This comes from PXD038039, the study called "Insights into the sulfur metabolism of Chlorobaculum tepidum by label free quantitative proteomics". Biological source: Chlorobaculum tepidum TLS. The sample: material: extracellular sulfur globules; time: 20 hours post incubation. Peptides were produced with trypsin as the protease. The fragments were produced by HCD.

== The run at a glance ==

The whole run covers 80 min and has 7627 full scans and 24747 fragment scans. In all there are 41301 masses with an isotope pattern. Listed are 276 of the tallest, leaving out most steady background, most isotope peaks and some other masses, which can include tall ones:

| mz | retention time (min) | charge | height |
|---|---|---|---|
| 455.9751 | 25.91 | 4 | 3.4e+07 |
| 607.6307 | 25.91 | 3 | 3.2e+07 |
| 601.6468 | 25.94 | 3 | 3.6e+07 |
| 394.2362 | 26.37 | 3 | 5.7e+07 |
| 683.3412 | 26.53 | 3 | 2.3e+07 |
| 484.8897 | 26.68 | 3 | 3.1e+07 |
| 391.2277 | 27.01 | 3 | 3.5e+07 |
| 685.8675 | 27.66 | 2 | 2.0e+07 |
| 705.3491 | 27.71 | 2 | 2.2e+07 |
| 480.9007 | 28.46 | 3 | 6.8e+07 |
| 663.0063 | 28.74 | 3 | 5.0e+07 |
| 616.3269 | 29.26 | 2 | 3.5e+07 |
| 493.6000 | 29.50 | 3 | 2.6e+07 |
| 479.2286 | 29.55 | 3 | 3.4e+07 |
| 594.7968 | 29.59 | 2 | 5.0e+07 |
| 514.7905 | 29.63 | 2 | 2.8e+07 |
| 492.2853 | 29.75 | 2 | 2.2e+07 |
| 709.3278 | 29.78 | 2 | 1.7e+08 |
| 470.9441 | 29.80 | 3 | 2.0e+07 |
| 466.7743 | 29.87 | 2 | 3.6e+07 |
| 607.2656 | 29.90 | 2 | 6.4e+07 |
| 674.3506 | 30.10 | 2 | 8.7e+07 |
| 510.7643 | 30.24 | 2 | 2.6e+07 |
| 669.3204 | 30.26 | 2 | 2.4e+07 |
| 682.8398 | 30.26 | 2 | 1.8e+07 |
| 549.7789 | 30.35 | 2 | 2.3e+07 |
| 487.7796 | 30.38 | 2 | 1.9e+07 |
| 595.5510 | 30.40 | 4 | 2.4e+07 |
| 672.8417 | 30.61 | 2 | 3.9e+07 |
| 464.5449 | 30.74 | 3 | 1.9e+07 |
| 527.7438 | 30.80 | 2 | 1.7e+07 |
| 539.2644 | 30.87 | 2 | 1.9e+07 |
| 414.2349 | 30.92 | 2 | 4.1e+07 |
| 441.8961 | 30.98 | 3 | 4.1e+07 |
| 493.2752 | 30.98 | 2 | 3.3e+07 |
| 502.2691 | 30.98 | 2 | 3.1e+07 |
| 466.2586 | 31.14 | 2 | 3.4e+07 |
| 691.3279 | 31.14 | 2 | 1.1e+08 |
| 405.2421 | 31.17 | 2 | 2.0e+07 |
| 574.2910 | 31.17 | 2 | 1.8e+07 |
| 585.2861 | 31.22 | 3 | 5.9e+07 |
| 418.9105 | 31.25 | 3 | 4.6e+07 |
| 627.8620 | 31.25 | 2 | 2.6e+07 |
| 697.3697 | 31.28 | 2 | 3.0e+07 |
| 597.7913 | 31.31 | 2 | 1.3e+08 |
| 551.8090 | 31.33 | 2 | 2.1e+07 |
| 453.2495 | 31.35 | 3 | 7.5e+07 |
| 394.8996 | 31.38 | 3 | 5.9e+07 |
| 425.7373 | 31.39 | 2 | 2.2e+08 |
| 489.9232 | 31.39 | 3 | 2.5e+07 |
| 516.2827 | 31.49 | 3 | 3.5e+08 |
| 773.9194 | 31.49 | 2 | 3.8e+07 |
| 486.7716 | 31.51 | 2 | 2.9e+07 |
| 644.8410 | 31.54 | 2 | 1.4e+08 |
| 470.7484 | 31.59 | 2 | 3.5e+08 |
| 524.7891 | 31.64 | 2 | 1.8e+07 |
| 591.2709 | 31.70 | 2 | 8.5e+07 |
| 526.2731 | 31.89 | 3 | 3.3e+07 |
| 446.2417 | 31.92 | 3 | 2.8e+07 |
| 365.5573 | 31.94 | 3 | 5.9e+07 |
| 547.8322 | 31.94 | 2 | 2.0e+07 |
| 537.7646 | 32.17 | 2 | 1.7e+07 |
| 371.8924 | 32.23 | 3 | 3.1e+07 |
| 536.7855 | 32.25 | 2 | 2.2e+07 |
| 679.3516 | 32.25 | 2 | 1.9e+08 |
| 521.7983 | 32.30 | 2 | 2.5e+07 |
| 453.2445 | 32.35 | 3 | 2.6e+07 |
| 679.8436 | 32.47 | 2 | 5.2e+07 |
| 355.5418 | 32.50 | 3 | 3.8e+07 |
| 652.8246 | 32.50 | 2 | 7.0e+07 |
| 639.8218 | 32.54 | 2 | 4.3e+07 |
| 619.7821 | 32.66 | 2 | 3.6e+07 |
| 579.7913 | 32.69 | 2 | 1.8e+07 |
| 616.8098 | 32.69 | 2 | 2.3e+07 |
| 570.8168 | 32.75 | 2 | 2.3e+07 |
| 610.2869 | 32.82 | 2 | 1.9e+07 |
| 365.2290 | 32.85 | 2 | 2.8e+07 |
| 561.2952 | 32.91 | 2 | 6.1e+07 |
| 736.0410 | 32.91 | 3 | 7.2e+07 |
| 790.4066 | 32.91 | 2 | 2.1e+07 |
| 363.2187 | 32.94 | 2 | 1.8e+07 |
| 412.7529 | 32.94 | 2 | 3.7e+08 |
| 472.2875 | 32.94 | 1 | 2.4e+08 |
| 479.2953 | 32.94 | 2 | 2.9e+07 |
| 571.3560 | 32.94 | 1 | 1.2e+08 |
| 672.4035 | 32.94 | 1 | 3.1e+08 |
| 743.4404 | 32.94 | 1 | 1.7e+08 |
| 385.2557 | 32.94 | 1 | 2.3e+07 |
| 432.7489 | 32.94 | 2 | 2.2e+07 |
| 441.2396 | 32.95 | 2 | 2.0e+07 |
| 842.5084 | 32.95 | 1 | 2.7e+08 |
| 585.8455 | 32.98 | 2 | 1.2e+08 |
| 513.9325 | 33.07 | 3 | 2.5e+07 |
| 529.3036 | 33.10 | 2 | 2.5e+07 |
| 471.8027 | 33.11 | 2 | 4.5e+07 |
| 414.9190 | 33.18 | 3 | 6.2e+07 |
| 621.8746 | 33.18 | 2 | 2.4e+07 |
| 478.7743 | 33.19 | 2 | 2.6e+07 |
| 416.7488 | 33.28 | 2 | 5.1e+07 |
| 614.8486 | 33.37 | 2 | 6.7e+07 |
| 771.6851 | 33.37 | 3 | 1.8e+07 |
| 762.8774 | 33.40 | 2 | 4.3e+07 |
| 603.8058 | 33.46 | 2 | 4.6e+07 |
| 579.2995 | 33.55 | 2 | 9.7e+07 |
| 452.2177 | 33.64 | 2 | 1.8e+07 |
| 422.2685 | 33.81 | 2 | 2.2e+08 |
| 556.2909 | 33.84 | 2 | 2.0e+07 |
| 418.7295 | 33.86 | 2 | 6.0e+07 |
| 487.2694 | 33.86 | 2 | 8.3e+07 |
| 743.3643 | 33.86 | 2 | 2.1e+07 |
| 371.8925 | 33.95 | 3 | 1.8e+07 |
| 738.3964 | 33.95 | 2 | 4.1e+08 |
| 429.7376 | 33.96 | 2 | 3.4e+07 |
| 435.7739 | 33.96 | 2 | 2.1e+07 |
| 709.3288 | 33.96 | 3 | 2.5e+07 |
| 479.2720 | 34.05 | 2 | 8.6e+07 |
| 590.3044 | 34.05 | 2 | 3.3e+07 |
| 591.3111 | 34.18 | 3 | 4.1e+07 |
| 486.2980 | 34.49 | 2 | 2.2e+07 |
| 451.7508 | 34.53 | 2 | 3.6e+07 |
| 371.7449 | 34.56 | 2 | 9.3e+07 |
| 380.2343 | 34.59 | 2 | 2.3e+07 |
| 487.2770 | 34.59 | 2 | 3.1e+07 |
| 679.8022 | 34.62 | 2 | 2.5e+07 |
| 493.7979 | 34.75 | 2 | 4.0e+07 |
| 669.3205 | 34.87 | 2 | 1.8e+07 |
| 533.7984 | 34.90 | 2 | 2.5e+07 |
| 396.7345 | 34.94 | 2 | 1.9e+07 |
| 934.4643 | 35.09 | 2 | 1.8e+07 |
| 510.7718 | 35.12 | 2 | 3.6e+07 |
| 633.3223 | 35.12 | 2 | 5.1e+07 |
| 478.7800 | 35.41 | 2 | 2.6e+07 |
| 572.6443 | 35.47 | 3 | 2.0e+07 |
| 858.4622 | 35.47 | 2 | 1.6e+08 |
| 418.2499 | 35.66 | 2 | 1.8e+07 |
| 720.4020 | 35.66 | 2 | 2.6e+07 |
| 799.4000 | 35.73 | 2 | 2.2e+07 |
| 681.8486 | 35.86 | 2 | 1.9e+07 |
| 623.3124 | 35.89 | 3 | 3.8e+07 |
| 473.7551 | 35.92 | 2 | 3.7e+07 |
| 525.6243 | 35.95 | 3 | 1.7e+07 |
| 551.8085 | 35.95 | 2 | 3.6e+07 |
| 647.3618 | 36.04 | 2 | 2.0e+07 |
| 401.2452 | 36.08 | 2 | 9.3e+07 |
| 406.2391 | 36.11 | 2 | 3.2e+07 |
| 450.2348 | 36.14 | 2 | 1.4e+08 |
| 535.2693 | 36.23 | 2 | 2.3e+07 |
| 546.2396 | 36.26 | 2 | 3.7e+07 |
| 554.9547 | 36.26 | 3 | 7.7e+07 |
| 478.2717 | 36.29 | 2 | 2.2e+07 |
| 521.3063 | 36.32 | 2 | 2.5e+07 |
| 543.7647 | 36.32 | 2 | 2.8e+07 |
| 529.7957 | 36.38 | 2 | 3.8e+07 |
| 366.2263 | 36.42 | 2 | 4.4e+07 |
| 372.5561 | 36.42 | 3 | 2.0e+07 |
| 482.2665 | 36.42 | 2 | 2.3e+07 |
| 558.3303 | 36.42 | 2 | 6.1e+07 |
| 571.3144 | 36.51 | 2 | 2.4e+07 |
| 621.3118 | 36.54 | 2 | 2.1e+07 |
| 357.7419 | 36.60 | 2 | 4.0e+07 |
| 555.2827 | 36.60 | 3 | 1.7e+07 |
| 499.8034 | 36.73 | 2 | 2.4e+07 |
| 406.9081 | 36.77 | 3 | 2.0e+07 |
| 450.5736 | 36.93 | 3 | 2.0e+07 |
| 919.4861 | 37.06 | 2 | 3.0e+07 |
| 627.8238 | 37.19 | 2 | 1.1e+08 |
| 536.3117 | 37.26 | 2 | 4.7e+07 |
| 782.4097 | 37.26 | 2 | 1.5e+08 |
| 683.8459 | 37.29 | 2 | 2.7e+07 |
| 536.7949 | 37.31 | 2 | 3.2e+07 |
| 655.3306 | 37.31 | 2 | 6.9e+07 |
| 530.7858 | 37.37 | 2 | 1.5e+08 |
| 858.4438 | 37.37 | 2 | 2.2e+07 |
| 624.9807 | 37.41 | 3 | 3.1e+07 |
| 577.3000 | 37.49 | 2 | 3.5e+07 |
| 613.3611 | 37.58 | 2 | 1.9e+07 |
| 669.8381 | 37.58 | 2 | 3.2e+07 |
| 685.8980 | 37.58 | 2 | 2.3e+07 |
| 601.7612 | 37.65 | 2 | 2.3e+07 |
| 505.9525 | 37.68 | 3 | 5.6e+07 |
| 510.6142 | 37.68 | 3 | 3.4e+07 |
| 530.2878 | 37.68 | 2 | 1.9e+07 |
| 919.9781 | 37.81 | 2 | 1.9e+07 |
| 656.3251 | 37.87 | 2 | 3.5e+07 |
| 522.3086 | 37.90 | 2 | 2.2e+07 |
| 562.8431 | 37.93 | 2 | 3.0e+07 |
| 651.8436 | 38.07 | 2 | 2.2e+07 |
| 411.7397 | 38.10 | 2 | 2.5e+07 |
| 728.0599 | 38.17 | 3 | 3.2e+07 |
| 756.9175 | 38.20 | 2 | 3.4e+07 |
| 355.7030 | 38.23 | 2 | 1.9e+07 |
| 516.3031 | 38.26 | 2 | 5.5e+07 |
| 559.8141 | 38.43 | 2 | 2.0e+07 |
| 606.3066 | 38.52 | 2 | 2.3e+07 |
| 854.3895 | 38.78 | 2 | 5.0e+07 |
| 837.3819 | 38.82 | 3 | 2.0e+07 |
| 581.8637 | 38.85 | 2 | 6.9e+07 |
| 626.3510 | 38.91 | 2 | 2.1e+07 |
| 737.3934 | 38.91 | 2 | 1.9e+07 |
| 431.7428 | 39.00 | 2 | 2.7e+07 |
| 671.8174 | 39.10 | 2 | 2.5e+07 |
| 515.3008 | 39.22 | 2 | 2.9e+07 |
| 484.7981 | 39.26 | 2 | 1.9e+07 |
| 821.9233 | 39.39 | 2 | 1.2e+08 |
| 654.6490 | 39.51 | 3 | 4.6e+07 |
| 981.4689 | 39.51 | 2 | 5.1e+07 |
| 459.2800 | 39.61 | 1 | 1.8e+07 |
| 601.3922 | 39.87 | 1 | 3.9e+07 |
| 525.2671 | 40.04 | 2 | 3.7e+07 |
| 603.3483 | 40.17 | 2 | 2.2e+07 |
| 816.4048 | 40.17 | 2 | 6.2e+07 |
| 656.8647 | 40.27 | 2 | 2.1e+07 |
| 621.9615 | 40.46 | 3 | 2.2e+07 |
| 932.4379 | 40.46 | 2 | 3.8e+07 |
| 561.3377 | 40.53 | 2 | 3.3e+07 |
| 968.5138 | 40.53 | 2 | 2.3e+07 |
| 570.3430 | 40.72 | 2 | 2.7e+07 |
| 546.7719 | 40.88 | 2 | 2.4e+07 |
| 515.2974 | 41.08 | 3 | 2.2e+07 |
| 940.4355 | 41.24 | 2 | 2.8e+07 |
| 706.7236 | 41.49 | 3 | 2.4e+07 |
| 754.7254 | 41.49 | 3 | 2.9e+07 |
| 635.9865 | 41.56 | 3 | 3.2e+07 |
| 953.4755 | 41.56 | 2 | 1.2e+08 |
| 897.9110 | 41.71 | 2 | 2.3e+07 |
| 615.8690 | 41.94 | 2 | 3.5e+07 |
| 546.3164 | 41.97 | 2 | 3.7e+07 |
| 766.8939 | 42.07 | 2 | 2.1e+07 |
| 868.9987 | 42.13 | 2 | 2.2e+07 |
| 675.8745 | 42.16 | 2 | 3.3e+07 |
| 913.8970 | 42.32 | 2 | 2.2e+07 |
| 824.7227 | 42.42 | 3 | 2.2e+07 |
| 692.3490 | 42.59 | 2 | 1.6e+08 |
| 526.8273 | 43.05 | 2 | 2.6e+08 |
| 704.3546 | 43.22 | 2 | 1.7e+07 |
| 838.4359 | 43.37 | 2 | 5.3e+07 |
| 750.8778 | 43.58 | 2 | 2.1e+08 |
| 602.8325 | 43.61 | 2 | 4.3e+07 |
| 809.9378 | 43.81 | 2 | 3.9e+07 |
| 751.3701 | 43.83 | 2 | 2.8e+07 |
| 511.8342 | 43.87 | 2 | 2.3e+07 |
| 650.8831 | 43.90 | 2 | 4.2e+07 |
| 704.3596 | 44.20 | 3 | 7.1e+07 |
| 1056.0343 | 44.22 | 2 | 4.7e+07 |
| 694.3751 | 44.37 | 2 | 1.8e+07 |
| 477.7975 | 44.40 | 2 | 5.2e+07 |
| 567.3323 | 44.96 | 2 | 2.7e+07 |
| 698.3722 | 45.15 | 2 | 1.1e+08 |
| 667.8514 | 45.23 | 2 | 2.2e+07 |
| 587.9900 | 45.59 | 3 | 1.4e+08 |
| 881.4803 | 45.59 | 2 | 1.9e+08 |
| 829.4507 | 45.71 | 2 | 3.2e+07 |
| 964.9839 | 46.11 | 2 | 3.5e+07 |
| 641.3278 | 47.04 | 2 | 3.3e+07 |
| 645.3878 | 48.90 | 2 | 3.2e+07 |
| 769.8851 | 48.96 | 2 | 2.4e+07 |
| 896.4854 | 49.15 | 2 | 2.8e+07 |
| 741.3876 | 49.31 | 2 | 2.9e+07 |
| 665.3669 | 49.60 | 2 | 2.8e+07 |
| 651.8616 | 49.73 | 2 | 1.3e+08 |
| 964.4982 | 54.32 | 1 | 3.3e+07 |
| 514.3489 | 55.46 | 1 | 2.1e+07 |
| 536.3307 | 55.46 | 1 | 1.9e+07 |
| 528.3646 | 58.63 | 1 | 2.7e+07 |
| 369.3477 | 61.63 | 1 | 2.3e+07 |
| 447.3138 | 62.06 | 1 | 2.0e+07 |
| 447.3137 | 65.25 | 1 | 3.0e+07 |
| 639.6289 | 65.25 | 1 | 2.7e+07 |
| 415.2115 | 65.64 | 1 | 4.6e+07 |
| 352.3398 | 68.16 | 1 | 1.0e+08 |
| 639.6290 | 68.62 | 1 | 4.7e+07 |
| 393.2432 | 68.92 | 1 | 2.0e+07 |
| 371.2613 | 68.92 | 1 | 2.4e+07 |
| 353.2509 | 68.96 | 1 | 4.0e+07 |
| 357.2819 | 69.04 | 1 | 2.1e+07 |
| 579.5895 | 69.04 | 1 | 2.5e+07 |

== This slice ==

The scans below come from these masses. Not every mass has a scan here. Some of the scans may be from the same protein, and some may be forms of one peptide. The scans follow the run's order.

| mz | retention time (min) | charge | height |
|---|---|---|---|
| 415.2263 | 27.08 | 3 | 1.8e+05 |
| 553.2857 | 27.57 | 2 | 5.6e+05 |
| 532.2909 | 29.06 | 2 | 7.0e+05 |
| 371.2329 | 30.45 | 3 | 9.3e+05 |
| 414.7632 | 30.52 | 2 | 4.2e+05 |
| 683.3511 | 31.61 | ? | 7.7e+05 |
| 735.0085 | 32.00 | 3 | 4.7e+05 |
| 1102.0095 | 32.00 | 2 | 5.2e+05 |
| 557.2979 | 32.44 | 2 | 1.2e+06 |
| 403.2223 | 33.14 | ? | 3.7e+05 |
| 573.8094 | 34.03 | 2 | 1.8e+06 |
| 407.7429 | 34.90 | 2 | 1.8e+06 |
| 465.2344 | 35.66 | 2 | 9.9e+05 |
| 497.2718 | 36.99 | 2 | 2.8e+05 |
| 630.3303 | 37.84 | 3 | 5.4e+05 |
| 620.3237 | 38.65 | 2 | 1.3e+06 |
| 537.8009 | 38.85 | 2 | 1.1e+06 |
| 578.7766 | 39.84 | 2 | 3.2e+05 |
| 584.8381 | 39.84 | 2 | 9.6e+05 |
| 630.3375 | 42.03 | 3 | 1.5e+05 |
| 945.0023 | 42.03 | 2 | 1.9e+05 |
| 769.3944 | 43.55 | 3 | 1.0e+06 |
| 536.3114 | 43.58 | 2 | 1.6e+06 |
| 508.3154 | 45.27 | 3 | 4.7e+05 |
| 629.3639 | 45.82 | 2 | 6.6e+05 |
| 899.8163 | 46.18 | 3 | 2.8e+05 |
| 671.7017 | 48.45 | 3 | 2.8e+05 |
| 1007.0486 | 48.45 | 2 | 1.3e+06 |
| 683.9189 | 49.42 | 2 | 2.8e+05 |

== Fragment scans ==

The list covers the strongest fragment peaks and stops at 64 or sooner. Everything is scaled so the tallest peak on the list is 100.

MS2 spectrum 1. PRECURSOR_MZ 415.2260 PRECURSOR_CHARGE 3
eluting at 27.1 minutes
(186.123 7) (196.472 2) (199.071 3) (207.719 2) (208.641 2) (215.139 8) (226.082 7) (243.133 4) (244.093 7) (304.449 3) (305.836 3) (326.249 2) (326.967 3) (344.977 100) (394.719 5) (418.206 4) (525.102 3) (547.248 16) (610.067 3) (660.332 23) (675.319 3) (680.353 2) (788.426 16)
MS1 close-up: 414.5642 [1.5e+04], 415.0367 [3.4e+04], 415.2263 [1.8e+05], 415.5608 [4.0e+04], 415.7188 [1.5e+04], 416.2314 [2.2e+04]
Peak assignments: 418.206: y(3)+ +QDR, 547.248: y(4)+ +E, 660.332: y(5)+ +I, 788.426: y(6)+ +K, 394.719: y(6)++, 243.133: b(2)+ +IE, 215.139: a(2)+
Rank 1: IENVKIEQDR
Estimated confidence: firm
Close rivals: n/a
Protein: PNPLA domain-containing protein (CT1556, Q8KC70)

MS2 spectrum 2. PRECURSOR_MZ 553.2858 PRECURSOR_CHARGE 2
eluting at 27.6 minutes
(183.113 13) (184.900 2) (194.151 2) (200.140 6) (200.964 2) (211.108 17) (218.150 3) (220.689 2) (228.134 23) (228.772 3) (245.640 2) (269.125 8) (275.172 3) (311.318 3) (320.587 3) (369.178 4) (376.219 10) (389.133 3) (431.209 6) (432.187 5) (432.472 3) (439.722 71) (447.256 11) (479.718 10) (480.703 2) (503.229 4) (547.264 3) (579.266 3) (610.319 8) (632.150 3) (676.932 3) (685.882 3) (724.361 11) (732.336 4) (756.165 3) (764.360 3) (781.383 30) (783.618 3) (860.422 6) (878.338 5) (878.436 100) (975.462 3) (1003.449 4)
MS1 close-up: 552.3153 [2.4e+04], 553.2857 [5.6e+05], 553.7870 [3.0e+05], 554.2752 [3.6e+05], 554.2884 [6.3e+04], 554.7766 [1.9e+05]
Peak assignments: 218.150: y(2)+ +AK, 275.172: y(3)+ +G, 376.219: y(4)+ +T, 447.256: y(5)+ +A, 610.319: y(6)+ +Y, 724.361: y(7)+ +N, 781.383: y(8)+ +G, 878.436: y(9)+ +P, 439.722: y(9)++, 228.134: b(2)+ +IN, 764.360: y(8)-NH3+, 860.422: y(9)-H2O+, 431.209: y(9)-NH3++, 211.108: b(2)-NH3+, 200.140: a(2)+, 269.125: int. NPG, 432.187: int. PGNY
Rank 1: INPGNYATGAK
Estimated confidence: firm
Close rivals: n/a
Protein: 4-hydroxy-3-methylbut-2-en-1-yl diphosphate synthase (flavodoxin) (ispG, Q8KG23)

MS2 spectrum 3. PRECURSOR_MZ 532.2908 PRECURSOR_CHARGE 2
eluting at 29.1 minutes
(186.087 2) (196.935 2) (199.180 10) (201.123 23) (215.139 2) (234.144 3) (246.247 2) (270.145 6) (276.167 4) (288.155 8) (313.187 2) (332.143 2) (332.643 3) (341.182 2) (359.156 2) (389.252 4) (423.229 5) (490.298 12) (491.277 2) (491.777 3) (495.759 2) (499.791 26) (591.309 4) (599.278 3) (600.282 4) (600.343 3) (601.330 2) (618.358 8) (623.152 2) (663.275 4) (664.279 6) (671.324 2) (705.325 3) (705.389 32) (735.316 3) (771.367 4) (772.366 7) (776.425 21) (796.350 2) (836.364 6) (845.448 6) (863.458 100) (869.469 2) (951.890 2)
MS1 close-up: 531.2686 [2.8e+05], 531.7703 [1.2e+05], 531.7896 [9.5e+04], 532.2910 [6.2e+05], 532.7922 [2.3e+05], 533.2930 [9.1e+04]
Peak assignments: 276.167: y(2)+ +TR, 389.252: y(3)+ +L, 490.298: y(4)+ +T, 618.358: y(5)+ +Q, 705.389: y(6)+ +S, 776.425: y(7)+ +A, 863.458: y(8)+ +S, 201.123: b(2)+ +SL, 288.155: b(3)+ +S, 600.343: y(5)-H2O+, 601.330: y(5)-NH3+, 845.448: y(8)-H2O+, 423.229: y(8)-H2O++, 270.145: b(3)-H2O+, 341.182: b(4)-H2O+, 215.139: int. TL
Rank 1: SLSASQTLTR
Estimated confidence: firm
Close rivals: n/a
Protein: PNPLA domain-containing protein (CT1556, Q8KC70)

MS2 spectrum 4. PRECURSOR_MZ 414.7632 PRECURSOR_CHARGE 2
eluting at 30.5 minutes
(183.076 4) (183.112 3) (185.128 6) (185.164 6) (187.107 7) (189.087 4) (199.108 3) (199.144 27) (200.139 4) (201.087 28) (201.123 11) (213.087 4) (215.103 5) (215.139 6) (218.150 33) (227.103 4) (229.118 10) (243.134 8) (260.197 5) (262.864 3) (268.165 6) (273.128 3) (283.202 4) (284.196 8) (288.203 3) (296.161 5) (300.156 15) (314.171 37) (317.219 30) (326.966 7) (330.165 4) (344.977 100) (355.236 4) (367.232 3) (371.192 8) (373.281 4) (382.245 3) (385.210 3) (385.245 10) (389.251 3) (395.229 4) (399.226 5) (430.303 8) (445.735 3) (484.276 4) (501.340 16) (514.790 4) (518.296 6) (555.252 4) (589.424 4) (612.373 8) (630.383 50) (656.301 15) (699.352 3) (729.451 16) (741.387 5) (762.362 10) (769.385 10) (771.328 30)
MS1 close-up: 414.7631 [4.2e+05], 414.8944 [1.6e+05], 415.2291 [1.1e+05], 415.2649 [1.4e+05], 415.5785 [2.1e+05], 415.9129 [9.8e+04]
Peak assignments: 218.150: y(2)+ +AK, 317.219: y(3)+ +V, 430.303: y(4)+ +I, 501.340: y(5)+ +A, 630.383: y(6)+ +E, 729.451: y(7)+ +V, 199.144: b(2)+ +VV, 399.226: b(4)+ +EA, 200.139: y(2)-H2O+, 201.123: y(2)-NH3+, 612.373: y(6)-H2O+, 284.196: int. AIV, 296.161: int. EAI-H2O, 300.156: int. VEA, 314.171: int. EAI, 355.236: int. AIVA
Rank 1: VVEAIVAK
Estimated confidence: firm
Close rivals: n/a
Protein: CinA-like protein (CT2029, Q8KAX2)

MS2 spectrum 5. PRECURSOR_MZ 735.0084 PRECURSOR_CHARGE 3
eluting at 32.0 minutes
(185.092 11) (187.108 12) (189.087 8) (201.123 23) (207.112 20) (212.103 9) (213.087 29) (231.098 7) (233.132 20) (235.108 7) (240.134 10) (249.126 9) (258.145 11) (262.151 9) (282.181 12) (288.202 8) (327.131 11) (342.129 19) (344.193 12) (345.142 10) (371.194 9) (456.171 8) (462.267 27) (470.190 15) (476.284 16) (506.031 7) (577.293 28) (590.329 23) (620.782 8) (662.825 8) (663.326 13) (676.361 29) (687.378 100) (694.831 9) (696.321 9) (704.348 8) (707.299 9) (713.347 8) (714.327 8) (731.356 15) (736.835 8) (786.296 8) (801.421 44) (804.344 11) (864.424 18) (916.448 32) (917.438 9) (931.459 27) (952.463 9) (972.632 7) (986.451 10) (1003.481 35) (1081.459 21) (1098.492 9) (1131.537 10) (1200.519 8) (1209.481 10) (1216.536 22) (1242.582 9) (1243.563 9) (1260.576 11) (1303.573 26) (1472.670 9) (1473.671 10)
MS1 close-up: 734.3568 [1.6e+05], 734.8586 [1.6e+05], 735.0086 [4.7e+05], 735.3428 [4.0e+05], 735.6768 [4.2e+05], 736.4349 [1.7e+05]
Peak assignments: 288.202: y(2)+ +LR, 476.284: y(4)+ +ST, 590.329: y(5)+ +N, 687.378: y(6)+ +P, 344.193: y(6)++, 801.421: y(7)+ +N, 916.448: y(8)+ +D, 1003.481: y(9)+ +S, 1131.537: y(10)+ +Q, 1260.576: y(11)+ +E, 1472.670: y(13)+ +PD, 736.835: y(13)++, 187.108: b(2)+ +VS, 731.356: b(7)+, 986.451: y(9)-NH3+, 1242.582: y(11)-H2O+, 1243.563: y(11)-NH3+, 282.181: b(3)-H2O+, 713.347: b(7)-H2O+, 714.327: b(7)-NH3+, 185.092: int. PD-CO, 189.087: int. ST, 201.123: int. SL, 212.103: int. NP, 213.087: int. PD, 231.098: int. TE, 327.131: int. NPD, 342.129: int. PDE, 345.142: int. TEN, 456.171: int. ENPD, 470.190: int. PDEQ, 1473.671: y(13)+ M+1
Rank 1: VSLSTENPDEQSDNPNSTLR
Estimated confidence: firm
Close rivals: n/a
Protein: PNPLA domain-containing protein (CT1556, Q8KC70)

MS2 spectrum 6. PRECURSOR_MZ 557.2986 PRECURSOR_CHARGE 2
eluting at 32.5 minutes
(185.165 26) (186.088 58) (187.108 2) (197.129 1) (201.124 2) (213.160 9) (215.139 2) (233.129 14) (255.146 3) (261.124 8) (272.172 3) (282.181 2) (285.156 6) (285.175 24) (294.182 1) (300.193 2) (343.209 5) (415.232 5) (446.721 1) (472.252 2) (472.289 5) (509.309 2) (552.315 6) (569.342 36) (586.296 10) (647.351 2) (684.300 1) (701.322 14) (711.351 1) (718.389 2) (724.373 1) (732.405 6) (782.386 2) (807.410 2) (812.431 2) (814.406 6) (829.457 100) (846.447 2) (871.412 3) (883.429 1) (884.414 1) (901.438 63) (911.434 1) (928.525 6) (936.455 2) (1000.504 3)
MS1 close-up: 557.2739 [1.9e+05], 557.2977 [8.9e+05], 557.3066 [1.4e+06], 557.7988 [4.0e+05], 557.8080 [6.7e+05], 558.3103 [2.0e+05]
Peak assignments: 272.172: y(2)+ +PR, 343.209: y(3)+ +A, 472.252: y(4)+ +E, 586.296: y(5)+ +N, 701.322: y(6)+ +D, 814.406: y(7)+ +L, 901.438: y(8)+ +S, 1000.504: y(9)+ +V, 213.160: b(2)+ +LV, 300.193: b(3)+ +S, 255.146: y(2)-NH3+, 684.300: y(6)-NH3+, 883.429: y(8)-H2O+, 884.414: y(8)-NH3+, 282.181: b(3)-H2O+, 185.165: a(2)+
Rank 1: LVSLDNEAPR
Estimated confidence: firm
Close rivals: n/a
Protein: PNPLA domain-containing protein (CT1556, Q8KC70)
Further peaks fit a co-eluting peptide: GQVPYPPVTR (2+, m/z 557.31): 186.088: b(2)+, 285.156: b(3)+, 472.289: y(4)+, 569.342: y(5)+, 732.405: y(6)+, 829.457: y(7)+, 928.525: y(8)+

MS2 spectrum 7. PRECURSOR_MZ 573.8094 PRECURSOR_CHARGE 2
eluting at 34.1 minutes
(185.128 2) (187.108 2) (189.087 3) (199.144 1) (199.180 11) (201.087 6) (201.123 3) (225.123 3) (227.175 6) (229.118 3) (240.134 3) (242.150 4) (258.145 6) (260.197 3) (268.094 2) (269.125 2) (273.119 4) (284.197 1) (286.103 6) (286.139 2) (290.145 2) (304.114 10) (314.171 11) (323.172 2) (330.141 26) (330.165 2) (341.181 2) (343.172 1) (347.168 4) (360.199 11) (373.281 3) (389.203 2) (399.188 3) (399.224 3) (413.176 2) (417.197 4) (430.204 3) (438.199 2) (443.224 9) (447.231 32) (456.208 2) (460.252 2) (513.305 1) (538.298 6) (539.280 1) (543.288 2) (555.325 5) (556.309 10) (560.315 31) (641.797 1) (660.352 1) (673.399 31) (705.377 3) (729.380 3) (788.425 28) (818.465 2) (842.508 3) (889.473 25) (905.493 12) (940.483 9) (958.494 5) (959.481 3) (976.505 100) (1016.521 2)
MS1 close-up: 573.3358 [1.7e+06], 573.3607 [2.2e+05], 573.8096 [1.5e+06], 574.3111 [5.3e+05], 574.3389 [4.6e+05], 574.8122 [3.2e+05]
Peak assignments: 360.199: y(3)+ +GQR, 447.231: y(4)+ +S, 560.315: y(5)+ +L, 673.399: y(6)+ +L, 788.425: y(7)+ +D, 889.473: y(8)+ +T, 976.505: y(9)+ +S, 258.145: b(3)+ +AVS, 343.172: y(3)-NH3+, 430.204: y(4)-NH3+, 543.288: y(5)-NH3+, 958.494: y(9)-H2O+, 959.481: y(9)-NH3+, 240.134: b(3)-H2O+, 341.181: b(4)-H2O+, 456.208: b(5)-H2O+, 187.108: int. VS, 189.087: int. ST, 199.180: int. LL-CO, 201.123: int. LS, 227.175: int. LL, 229.118: int. DL, 273.119: int. SGQ, 286.103: int. STD-H2O, 304.114: int. STD, 330.165: int. TDL, 417.197: int. STDL
Rank 1: AVSTDLLSGQR
Estimated confidence: firm
Close rivals: n/a
Protein: PNPLA domain-containing protein (CT1556, Q8KC70)

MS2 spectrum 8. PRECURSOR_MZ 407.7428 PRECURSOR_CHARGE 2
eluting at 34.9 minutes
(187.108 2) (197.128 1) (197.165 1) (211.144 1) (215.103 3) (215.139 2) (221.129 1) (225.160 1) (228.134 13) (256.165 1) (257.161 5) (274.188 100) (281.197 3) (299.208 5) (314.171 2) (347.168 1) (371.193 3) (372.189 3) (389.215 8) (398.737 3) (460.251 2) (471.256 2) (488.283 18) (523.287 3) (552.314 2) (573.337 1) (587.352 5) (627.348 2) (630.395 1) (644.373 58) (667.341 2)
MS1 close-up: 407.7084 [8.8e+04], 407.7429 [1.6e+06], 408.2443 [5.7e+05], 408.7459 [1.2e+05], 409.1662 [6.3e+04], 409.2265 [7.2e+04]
Peak assignments: 274.188: y(2)+ +VR, 389.215: y(3)+ +D, 488.283: y(4)+ +V, 587.352: y(5)+ +V, 644.373: y(6)+ +G, 228.134: b(3)+ +GLG, 257.161: y(2)-NH3+, 372.189: y(3)-NH3+, 471.256: y(4)-NH3+, 627.348: y(6)-NH3+, 523.287: b(6)-H2O+, 398.737: precursor-H2O++, 187.108: int. VD-CO, 215.103: int. VD, 256.165: int. GVV, 314.171: int. VVD, 371.193: int. GVVD
Rank 1: GLGVVDVR
Estimated confidence: firm
Close rivals: n/a
Protein: HPr kinase/phosphorylase (hprK, Q8KBZ7)

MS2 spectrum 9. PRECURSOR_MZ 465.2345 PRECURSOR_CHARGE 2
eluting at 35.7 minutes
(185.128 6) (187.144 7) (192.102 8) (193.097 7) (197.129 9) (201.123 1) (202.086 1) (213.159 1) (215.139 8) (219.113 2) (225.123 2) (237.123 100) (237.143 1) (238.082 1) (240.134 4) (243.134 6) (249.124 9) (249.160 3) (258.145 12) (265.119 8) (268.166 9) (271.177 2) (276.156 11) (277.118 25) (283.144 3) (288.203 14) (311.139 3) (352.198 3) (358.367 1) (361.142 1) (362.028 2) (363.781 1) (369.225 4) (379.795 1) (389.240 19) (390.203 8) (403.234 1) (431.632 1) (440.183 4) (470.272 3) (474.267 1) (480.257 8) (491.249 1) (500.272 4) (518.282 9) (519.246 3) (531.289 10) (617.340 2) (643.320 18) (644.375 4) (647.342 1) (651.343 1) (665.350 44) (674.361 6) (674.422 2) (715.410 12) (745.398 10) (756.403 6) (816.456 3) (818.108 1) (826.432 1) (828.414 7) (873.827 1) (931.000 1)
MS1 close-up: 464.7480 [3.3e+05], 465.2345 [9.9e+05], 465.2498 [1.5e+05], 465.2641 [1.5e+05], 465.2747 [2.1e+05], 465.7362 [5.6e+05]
Peak assignments: 276.156: y(2)+ +EK, 389.240: y(3)+ +L, 518.282: y(4)+ +E, 665.350: y(5)+ +F, 828.414: y(6)+ +Y, 265.119: b(2)+ +TY, 258.145: y(2)-H2O+, 500.272: y(4)-H2O+, 647.342: y(5)-H2O+, 237.123: a(2)+, 215.139: int. EL-CO, 225.123: int. EL-H2O, 243.134: int. EL, 249.124: int. FE-CO, 277.118: int. FE, 283.144: int. YF-CO, 311.139: int. YF, 390.203: int. FEL, 440.183: int. YFE, 519.246: int. FELE
Rank 1: TYFELEK
Estimated confidence: firm
Close rivals: n/a
Protein: 4-hydroxy-3-methylbut-2-en-1-yl diphosphate synthase (flavodoxin) (ispG, Q8KG23)

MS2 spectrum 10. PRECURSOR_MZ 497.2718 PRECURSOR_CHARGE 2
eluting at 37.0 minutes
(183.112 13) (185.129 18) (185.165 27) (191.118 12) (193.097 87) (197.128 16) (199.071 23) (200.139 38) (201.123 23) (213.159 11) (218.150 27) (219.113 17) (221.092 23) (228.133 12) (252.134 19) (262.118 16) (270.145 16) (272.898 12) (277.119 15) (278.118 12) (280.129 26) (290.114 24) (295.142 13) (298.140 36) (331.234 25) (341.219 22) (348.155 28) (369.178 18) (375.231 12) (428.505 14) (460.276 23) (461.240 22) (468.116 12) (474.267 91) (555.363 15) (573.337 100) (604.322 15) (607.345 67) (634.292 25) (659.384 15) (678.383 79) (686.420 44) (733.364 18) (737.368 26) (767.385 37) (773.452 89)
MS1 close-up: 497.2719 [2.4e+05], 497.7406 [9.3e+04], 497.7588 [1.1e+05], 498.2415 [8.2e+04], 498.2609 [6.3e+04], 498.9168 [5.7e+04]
Peak assignments: 474.267: y(4)+, 573.337: y(5)+ +V, 686.420: y(6)+ +L, 773.452: y(7)+ +S, 221.092: b(2)+ +GY, 290.114: b(3)-H2O+, 193.097: a(2)+, 280.129: a(3)+
Rank 1: GYSLVGIER
Estimated confidence: firm
Close rivals: n/a
Protein: PNPLA domain-containing protein (CT1556, Q8KC70)

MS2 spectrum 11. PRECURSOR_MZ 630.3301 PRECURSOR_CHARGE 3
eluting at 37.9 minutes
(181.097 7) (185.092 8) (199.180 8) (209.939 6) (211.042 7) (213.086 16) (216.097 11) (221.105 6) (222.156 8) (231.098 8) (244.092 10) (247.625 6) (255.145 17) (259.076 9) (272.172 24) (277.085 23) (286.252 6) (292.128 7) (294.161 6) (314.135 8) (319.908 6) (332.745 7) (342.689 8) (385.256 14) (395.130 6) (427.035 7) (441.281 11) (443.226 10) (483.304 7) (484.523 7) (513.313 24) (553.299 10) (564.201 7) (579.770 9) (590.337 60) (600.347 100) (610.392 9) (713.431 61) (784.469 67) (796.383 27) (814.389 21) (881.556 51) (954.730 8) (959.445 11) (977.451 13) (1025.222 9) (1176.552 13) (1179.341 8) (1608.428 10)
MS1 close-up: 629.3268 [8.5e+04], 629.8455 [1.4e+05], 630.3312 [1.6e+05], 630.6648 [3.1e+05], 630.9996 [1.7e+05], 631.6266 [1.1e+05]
Peak assignments: 272.172: y(2)+ +PR, 385.256: y(3)+ +L, 513.313: y(4)+ +Q, 600.347: y(5)+ +S, 713.431: y(6)+ +L, 784.469: y(7)+ +A, 814.389: b(8)+, 977.451: b(9)+ +Y, 1176.552: b(11)+ +QA, 255.145: y(2)-NH3+, 553.299: b(5)-H2O+, 796.383: b(8)-H2O+, 959.445: b(9)-H2O+, 579.770: b(11)-H2O++, 231.098: a(2)+, 216.097: int. SQ, 244.092: int. AGD, 292.128: int. YQ
Rank 1: EELKAAGDYQALSQLPR
Estimated confidence: firm
Close rivals: n/a
Protein: Small ribosomal subunit protein uS14 (rpsN, Q8KAI5)

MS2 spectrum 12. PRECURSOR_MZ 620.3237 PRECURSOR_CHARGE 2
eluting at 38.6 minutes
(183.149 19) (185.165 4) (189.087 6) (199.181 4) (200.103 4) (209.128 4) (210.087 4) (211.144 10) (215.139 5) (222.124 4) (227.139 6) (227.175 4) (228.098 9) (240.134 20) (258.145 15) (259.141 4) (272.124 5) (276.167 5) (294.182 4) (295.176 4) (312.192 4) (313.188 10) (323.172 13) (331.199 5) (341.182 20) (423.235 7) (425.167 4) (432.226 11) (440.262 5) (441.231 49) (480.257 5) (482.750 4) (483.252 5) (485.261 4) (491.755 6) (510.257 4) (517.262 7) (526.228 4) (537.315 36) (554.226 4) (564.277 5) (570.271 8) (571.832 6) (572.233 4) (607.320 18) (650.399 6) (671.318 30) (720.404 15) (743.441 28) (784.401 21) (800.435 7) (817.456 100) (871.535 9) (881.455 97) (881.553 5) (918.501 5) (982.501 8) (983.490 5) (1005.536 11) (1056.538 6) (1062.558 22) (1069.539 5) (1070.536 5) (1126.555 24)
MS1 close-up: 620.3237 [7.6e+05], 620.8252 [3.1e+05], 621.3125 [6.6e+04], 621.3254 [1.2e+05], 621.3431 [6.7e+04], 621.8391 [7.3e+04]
Peak assignments: 276.167: y(2)+ +TR, 423.235: y(3)+ +F, 570.271: y(4)+ +M(+15.99), 671.318: y(5)+ +T, 784.401: y(6)+ +L, 881.455: y(7)+ +P, 441.231: y(7)++, 982.501: y(8)+ +T, 491.755: y(8)++, 1069.539: y(9)+ +S, 1126.555: y(10)+ +G, 258.145: b(3)+ +IGS, 259.141: y(2)-NH3+, 607.320: y(5)-CH4SO+, 720.404: y(6)-CH4SO+, 817.456: y(7)-CH4SO+, 432.226: y(7)-H2O++, 918.501: y(8)-CH4SO+, 482.750: y(8)-H2O++, 1005.536: y(9)-CH4SO+, 1062.558: y(10)-CH4SO+, 240.134: b(3)-H2O+, 341.182: b(4)-H2O+, 183.149: int. PL-CO, 189.087: int. ST, 211.144: int. PL, 215.139: int. LT, 294.182: int. TPL-H2O, 312.192: int. TPL, 483.252: y(8)-H2O++ M+1, 1070.536: y(9)+ M+1
Rank 1: IGSTPLTM(+15.99)FTR
Estimated confidence: firm
Close rivals: n/a
Protein: PNPLA domain-containing protein (CT1556, Q8KC70)

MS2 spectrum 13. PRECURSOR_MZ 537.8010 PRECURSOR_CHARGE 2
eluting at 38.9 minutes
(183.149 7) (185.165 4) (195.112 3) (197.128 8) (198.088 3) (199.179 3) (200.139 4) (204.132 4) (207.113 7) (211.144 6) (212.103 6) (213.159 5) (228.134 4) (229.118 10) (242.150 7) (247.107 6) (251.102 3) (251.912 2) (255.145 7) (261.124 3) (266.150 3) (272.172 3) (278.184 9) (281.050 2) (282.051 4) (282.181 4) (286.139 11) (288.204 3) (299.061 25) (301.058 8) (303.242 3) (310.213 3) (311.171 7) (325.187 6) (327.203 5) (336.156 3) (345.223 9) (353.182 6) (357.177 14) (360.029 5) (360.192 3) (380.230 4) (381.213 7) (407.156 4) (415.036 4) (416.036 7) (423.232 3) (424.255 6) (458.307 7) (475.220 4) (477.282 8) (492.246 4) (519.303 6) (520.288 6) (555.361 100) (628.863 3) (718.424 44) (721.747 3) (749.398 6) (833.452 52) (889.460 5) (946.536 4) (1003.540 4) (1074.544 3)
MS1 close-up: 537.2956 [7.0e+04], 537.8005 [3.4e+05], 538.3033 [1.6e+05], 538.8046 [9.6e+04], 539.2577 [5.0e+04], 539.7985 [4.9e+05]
Peak assignments: 345.223: y(3)+ +AVR, 458.307: y(4)+ +I, 555.361: y(5)+ +P, 278.184: y(5)++, 718.424: y(6)+ +Y, 833.452: y(7)+ +D, 946.536: y(8)+ +L, 242.150: b(3)+ +AGL, 357.177: b(4)+ +D, 183.149: int. PI-CO, 211.144: int. PI, 229.118: int. LD, 261.124: int. YP, 282.181: int. PIA, 286.139: int. GLD
Rank 1: AGLDYPIAVR
Estimated confidence: firm
Close rivals: n/a
Protein: 4-hydroxy-3-methylbut-2-en-1-yl diphosphate synthase (flavodoxin) (ispG, Q8KG23)

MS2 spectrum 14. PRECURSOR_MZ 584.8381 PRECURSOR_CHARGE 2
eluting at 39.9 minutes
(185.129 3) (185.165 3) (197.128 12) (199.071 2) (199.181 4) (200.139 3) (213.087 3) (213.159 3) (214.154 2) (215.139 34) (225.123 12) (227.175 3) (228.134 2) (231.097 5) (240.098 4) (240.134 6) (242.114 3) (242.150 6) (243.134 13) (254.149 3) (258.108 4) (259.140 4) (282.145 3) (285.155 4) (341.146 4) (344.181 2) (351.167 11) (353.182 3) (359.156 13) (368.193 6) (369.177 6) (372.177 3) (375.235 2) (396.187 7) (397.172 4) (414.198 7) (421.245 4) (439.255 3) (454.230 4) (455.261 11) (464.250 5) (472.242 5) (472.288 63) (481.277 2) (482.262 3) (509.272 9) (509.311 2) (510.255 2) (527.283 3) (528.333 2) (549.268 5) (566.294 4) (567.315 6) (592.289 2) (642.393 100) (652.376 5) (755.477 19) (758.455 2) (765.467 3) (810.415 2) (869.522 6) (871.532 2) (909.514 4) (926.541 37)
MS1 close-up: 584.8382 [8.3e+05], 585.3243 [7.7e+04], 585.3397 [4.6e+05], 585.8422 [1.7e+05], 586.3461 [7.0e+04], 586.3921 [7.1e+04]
Peak assignments: 375.235: y(3)+ +VTR, 472.288: y(4)+ +P, 642.393: y(6)+ +GI, 755.477: y(7)+ +I, 869.522: y(8)+ +N, 926.541: y(9)+ +G, 243.134: b(2)+ +EL, 414.198: b(4)+ +GN, 527.283: b(5)+ +I, 259.140: y(2)-NH3+, 455.261: y(4)-NH3+, 909.514: y(9)-NH3+, 225.123: b(2)-H2O+, 282.145: b(3)-H2O+, 396.187: b(4)-H2O+, 397.172: b(4)-NH3+, 509.272: b(5)-H2O+, 510.255: b(5)-NH3+, 566.294: b(6)-H2O+, 215.139: a(2)+, 197.128: int. PV, 200.139: int. NI-CO, 228.134: int. NI, 285.155: int. LGN
Rank 1: ELGNIGIPVTR
Estimated confidence: firm
Close rivals: n/a
Protein: CinA-like protein (CT2029, Q8KAX2)

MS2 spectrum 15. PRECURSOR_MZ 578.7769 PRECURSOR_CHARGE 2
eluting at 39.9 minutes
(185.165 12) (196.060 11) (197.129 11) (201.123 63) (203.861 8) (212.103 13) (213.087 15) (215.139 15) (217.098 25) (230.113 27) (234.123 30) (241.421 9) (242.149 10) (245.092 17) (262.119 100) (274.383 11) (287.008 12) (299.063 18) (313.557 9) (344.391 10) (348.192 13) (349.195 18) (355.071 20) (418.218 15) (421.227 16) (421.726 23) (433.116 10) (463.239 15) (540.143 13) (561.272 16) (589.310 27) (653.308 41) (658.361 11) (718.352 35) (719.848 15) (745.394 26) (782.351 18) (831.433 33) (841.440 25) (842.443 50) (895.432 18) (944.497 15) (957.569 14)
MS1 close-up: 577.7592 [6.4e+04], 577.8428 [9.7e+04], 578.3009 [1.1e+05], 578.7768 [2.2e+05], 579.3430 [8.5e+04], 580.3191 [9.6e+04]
Peak assignments: 653.308: y(5)+, 782.351: y(6)+ +E, 895.432: y(7)+ +L, 262.119: b(2)+ +FN, 589.310: y(5)-CH4SO+, 718.352: y(6)-CH4SO+, 831.433: y(7)-CH4SO+, 245.092: b(2)-NH3+, 234.123: a(2)+
Rank 1: FNLEFSM(+15.99)PR
Estimated confidence: good
Close rivals: n/a
Protein: PNPLA domain-containing protein (CT1556, Q8KC70)

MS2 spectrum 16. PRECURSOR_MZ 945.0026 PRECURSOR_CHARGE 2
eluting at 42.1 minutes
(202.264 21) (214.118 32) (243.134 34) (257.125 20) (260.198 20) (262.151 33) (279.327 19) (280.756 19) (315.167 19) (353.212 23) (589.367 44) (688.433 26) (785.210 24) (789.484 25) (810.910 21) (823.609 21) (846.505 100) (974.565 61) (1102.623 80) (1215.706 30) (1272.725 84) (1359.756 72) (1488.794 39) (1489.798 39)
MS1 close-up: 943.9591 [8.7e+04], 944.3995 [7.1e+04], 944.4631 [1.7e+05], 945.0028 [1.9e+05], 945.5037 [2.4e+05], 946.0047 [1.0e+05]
Peak assignments: 262.151: y(2)+ +SR, 589.367: y(5)+ +TLL, 688.433: y(6)+ +V, 789.484: y(7)+ +T, 846.505: y(8)+ +G, 974.565: y(9)+ +Q, 1102.623: y(10)+ +Q, 1215.706: y(11)+ +L, 1272.725: y(12)+ +G, 1359.756: y(13)+ +S, 1488.794: y(14)+ +E, 243.134: int. LE, 257.125: int. QQ, 1489.798: y(14)+ M+1
Rank 1: SALEESGLQQGTVTLLSR
Estimated confidence: firm
Close rivals: n/a
Protein: Secondary thiamine-phosphate synthase enzyme (CT0339, Q8KFI7)

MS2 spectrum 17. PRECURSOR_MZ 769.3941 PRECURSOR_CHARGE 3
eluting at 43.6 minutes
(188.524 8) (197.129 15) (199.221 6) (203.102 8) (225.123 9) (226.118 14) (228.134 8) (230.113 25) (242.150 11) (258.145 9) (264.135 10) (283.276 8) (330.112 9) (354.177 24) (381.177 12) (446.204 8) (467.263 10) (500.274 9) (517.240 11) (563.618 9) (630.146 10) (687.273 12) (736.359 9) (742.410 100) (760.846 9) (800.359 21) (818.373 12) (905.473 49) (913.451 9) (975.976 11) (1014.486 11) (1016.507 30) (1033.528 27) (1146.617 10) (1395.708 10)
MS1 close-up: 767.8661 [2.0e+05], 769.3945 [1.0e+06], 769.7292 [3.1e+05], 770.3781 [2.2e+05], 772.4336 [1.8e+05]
Peak assignments: 742.410: y(6)+, 905.473: y(7)+ +Y, 1033.528: y(8)+ +Q, 1146.617: y(9)+ +I, 818.373: b(8)+, 258.145: y(2)-H2O+, 500.274: y(4)-NH3+, 1016.507: y(8)-NH3+, 687.273: b(7)-H2O+, 800.359: b(8)-H2O+, 913.451: b(9)-H2O+, 1014.486: b(10)-H2O+, 230.113: a(3)+, 226.118: int. PQ, 242.150: int. QI, 354.177: int. PQQ, 467.263: int. PQQL, 517.240: int. QYPQ
Rank 1: AADQAM(+15.99)TILTQIQYPQQLEK
Estimated confidence: good
Close rivals: n/a
Protein: PNPLA domain-containing protein (CT1556, Q8KC70)

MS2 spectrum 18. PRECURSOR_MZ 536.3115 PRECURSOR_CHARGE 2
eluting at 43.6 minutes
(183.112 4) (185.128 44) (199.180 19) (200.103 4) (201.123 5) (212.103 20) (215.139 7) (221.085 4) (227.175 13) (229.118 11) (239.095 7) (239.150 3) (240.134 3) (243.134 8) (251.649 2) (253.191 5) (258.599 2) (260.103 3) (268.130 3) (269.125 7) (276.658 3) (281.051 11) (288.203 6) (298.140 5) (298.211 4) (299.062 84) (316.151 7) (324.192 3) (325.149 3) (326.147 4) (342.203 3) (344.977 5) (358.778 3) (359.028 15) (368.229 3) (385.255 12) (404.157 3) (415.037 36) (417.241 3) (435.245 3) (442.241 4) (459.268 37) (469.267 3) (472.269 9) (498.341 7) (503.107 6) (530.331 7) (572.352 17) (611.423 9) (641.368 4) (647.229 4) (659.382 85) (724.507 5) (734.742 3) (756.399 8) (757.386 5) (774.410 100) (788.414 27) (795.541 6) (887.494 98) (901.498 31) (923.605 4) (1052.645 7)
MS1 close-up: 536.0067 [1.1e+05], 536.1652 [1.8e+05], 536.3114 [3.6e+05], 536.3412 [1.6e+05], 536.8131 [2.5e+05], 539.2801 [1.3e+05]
Peak assignments: 288.203: y(2)+ +LR, 459.268: y(4)+ +GN, 572.352: y(5)+ +L, 659.382: y(6)+ +S, 774.410: y(7)+ +D, 887.494: y(8)+ +L, 185.128: b(2)+ +AL, 298.211: b(3)+ +L, 442.241: y(4)-NH3+, 641.368: y(6)-H2O+, 756.399: y(7)-H2O+, 757.386: y(7)-NH3+, 435.245: y(8)-H2O++, 183.112: int. SL-H2O, 201.123: int. SL, 229.118: int. LD, 298.140: int. LDS-H2O, 316.151: int. LDS, 342.203: int. LLD
Rank 1: ALLDSLGNLR
Estimated confidence: firm
Close rivals: n/a
Protein: 4-hydroxy-3-methylbut-2-en-1-yl diphosphate synthase (flavodoxin) (ispG, Q8KG23)
Further peaks fit a co-eluting peptide: LLAQKEQALIIPIR (3+, m/z 536.01): 227.175: b(2)+, 385.255: y(3)+, 498.341: y(4)+, 611.423: y(5)+, 724.507: y(6)+, 795.541: y(7)+, 923.605: y(8)+, 1052.645: y(9)+

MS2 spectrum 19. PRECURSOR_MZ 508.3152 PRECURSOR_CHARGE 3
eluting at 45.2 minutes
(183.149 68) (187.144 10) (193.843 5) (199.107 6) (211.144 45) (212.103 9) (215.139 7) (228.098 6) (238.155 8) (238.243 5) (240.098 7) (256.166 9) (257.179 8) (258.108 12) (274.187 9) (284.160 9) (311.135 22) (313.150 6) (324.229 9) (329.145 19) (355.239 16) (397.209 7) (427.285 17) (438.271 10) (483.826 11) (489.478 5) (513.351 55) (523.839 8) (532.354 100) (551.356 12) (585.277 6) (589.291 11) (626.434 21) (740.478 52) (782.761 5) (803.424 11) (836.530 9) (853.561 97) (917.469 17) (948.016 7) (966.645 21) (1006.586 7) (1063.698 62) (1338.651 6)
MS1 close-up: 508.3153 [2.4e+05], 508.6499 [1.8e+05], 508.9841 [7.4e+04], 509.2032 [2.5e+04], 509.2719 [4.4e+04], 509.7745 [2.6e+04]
Peak assignments: 513.351: y(4)+, 257.179: y(4)++, 626.434: y(5)+ +L, 740.478: y(6)+ +N, 853.561: y(7)+ +L, 427.285: y(7)++, 966.645: y(8)+ +I, 483.826: y(8)++, 1063.698: y(9)+ +P, 532.354: y(9)++, 836.530: y(7)-NH3+, 523.839: y(9)-NH3++, 228.098: b(3)-H2O+, 329.145: b(4)-H2O+, 183.149: int. IP-CO, 187.144: int. TI-CO, 211.144: int. IP, 215.139: int. TI, 324.229: int. IPI, 438.271: int. PILN, 551.356: int. PILNL
Rank 1: ASSTIPILNLPIKR
Estimated confidence: good
Close rivals: n/a
Protein: PNPLA domain-containing protein (CT1556, Q8KC70)

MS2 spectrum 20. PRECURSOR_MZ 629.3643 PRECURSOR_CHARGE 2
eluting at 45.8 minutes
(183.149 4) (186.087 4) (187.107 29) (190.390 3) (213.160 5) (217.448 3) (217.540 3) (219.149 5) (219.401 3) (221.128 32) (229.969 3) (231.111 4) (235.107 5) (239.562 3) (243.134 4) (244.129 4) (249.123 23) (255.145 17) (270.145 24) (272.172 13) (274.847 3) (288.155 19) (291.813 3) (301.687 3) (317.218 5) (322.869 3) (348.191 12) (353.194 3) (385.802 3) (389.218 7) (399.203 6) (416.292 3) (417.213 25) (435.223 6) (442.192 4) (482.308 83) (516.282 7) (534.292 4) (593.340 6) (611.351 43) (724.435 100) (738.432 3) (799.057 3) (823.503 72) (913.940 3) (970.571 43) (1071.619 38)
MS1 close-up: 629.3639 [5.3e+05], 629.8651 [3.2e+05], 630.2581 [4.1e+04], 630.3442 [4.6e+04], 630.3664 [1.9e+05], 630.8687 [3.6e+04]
Peak assignments: 272.172: y(2)+ +PR, 482.308: y(4)+ +PL, 611.351: y(5)+ +E, 724.435: y(6)+ +L, 823.503: y(7)+ +V, 970.571: y(8)+ +F, 1071.619: y(9)+ +T, 187.107: b(2)+ +SV, 288.155: b(3)+ +T, 435.223: b(4)+ +F, 534.292: b(5)+ +V, 255.145: y(2)-NH3+, 593.340: y(5)-H2O+, 270.145: b(3)-H2O+, 417.213: b(4)-H2O+, 516.282: b(5)-H2O+, 213.160: int. VL, 221.128: int. TF-CO, 231.111: int. TF-H2O, 243.134: int. LE, 249.123: int. TF, 348.191: int. VTF
Rank 1: SVTFVLEPLPR
Estimated confidence: firm
Close rivals: n/a
Protein: PNPLA domain-containing protein (CT1556, Q8KC70)

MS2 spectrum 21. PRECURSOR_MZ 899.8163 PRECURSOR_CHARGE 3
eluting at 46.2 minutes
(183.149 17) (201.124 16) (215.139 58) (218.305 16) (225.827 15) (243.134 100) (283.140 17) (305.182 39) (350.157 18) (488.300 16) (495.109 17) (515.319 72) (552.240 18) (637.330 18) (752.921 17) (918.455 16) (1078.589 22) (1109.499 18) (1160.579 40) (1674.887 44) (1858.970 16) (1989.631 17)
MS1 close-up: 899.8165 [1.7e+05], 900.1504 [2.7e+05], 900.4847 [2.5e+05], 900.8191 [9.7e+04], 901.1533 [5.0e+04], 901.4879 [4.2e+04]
Peak assignments: 305.182: y(3)+ +TGK, 515.319: y(5)+ +PI, 1078.589: y(10)+, 1674.887: y(15)+, 243.134: b(2)+ +IE, 201.124: y(4)-NH3++, 215.139: a(2)+, 283.140: int. PAN
Rank 1: IEVTGGPANAIPEKEISDTFLPITGK
Estimated confidence: tentative
Close rivals: n/a
Protein: PNPLA domain-containing protein (CT1556, Q8KC70), if the peptide is right

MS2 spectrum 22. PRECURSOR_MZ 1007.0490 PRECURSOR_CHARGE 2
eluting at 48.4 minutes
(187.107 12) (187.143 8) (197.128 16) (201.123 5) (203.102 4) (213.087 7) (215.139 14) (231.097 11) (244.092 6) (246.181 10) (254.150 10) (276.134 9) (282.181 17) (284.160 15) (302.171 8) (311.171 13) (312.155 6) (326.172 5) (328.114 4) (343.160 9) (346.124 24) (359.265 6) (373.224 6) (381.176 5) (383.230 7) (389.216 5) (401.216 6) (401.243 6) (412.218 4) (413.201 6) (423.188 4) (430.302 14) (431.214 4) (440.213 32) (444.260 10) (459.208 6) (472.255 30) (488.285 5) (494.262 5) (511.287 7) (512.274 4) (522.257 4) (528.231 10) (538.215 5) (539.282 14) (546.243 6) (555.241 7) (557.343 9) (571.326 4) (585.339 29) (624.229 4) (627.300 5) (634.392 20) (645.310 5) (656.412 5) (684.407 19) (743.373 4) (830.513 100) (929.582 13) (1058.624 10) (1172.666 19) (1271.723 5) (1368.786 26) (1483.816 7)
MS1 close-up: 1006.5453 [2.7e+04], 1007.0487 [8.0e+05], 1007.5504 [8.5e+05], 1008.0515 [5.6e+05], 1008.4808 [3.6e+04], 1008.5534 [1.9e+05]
Peak assignments: 246.181: y(2)+ +VK, 359.265: y(3)+ +I, 430.302: y(4)+ +A, 634.392: y(6)+ +GF, 830.513: y(8)+ +PV, 929.582: y(9)+ +V, 1058.624: y(10)+ +E, 1172.666: y(11)+ +N, 1368.786: y(13)+ +PV, 1483.816: y(14)+ +D, 187.107: b(2)+ +VS, 401.243: b(4)+ +LT, 645.310: b(6)+ +ED, 282.181: b(3)-H2O+, 383.230: b(4)-H2O+, 512.274: b(5)-H2O+, 627.300: b(6)-H2O+, 187.143: int. LT-CO, 197.128: int. PV, 201.123: int. SL, 203.102: int. TE-CO, 213.087: int. DP, 215.139: int. LT, 231.097: int. TE, 244.092: int. NE, 254.150: int. PVG, 276.134: int. GFA, 284.160: int. SLT-H2O, 302.171: int. SLT, 311.171: int. PVN, 312.155: int. DPV, 326.172: int. EVP, 328.114: int. TED-H2O, 343.160: int. VNE, 346.124: int. TED, 389.216: int. GFAI, 401.216: int. PVGF, 431.214: int. SLTE, 440.213: int. PVNE, 459.208: int. LTED, 472.255: int. PVGFA, 539.282: int. PVNEV, 585.339: int. PVGFAI
Rank 1: VSLTEDPVNEVPVGFAIVK
Estimated confidence: firm
Close rivals: n/a
Protein: 4-hydroxy-3-methylbut-2-en-1-yl diphosphate synthase (flavodoxin) (ispG, Q8KG23)

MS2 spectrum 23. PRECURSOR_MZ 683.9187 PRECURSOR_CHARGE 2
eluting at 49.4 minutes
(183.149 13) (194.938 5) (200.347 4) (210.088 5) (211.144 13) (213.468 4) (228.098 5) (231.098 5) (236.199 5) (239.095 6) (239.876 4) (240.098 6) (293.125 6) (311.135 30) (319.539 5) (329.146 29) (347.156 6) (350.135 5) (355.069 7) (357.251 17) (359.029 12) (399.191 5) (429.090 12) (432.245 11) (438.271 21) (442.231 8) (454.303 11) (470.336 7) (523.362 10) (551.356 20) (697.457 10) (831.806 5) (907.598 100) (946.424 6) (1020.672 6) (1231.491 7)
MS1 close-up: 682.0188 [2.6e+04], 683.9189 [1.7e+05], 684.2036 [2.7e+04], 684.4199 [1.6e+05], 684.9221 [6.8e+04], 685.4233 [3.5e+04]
Relative to scan 19, this peptide measures about 156.10 Da lighter. Moved by the same mass, divided by the ion's charge: scan 19's y(4)+ to 357.251 (y(3)+ here), y(5)+ to 470.336 (y(4)+ here), y(7)+ to 697.457 (y(6)+ here), y(9)+ to 907.598 (y(8)+ here), y(9)++ to 454.303 (y(8)++ here).
Peak assignments: 357.251: y(3)+ +PIK, 470.336: y(4)+ +L, 697.457: y(6)+ +LN, 907.598: y(8)+ +PI, 454.303: y(8)++, 1020.672: y(9)+ +I, 347.156: b(4)+, 228.098: b(3)-H2O+, 329.146: b(4)-H2O+, 442.231: b(5)-H2O+, 183.149: int. IP-CO, 211.144: int. IP, 438.271: int. PILN, 551.356: int. PILNL
Rank 1: ASSTIPILNLPIK
Estimated confidence: good
Close rivals: n/a
Protein: PNPLA domain-containing protein (CT1556, Q8KC70)

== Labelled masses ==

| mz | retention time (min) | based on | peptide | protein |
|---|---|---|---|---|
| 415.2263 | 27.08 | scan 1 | IENVKIEQDR | PNPLA domain-containing protein (Q8KC70) |
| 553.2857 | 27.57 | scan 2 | INPGNYATGAK | ispG |
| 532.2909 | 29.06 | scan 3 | SLSASQTLTR | PNPLA domain-containing protein (Q8KC70) |
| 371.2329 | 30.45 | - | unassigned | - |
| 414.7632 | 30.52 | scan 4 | VVEAIVAK | CT2029 |
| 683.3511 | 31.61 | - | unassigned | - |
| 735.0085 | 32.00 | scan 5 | VSLSTENPDEQSDNPNSTLR | PNPLA domain-containing protein (Q8KC70) |
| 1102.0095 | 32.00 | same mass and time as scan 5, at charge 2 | VSLSTENPDEQSDNPNSTLR | PNPLA domain-containing protein (Q8KC70) |
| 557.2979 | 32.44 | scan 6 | LVSLDNEAPR | PNPLA domain-containing protein (Q8KC70) |
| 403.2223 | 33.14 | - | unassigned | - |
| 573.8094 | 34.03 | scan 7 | AVSTDLLSGQR | PNPLA domain-containing protein (Q8KC70) |
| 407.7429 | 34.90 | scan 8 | GLGVVDVR | hprK |
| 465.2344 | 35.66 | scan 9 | TYFELEK | ispG |
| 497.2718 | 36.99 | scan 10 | GYSLVGIER | PNPLA domain-containing protein (Q8KC70) |
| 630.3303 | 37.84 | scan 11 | EELKAAGDYQALSQLPR | rpsN |
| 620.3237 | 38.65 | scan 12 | IGSTPLTM(+15.99)FTR | PNPLA domain-containing protein (Q8KC70) |
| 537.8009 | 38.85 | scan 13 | AGLDYPIAVR | ispG |
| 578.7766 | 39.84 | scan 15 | FNLEFSM(+15.99)PR | PNPLA domain-containing protein (Q8KC70) |
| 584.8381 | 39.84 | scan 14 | ELGNIGIPVTR | CT2029 |
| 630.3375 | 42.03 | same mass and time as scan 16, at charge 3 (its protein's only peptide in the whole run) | SALEESGLQQGTVTLLSR | Secondary thiamine-phosphate synthase enzyme (Q8KFI7) (rests on one peptide) |
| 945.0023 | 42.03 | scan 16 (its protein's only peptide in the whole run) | SALEESGLQQGTVTLLSR | Secondary thiamine-phosphate synthase enzyme (Q8KFI7) (rests on one peptide) |
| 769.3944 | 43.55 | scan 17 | AADQAM(+15.99)TILTQIQYPQQLEK | PNPLA domain-containing protein (Q8KC70) |
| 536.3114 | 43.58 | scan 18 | ALLDSLGNLR | ispG |
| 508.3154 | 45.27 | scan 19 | ASSTIPILNLPIKR | PNPLA domain-containing protein (Q8KC70) |
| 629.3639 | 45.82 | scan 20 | SVTFVLEPLPR | PNPLA domain-containing protein (Q8KC70) |
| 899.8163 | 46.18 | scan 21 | IEVTGGPANAIPEKEISDTFLPITGK (uncertain) | PNPLA domain-containing protein (Q8KC70), if the peptide is right |
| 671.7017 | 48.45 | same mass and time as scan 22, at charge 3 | VSLTEDPVNEVPVGFAIVK | ispG |
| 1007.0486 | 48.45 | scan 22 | VSLTEDPVNEVPVGFAIVK | ispG |
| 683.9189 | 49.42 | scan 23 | ASSTIPILNLPIK | PNPLA domain-containing protein (Q8KC70) |

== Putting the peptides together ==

- Scans 1, 3, 5, 6, 7, 10, 12, 15, 17, 19, 20 and 23: 12 peptides of PNPLA domain-containing protein (CT1556, Q8KC70). These scans cover residues 73-82, 112-121, 147-157, 171-184, 233-252, 363-373, 424-432, 449-458, 499-518 and 572-591 of its 870 residues. Scan 21 may belong here too.
- Scans 2, 9, 13, 18 and 22: 5 peptides of 4-hydroxy-3-methylbut-2-en-1-yl diphosphate synthase (flavodoxin) (ispG, Q8KG23). These scans cover residues 177-187, 334-352, 466-475, 579-588 and 659-665 of its 746 residues.
- Scans 4 and 14: 2 peptides of CinA-like protein (CT2029, Q8KAX2). These scans cover residues 28-38 and 242-249 of its 423 residues.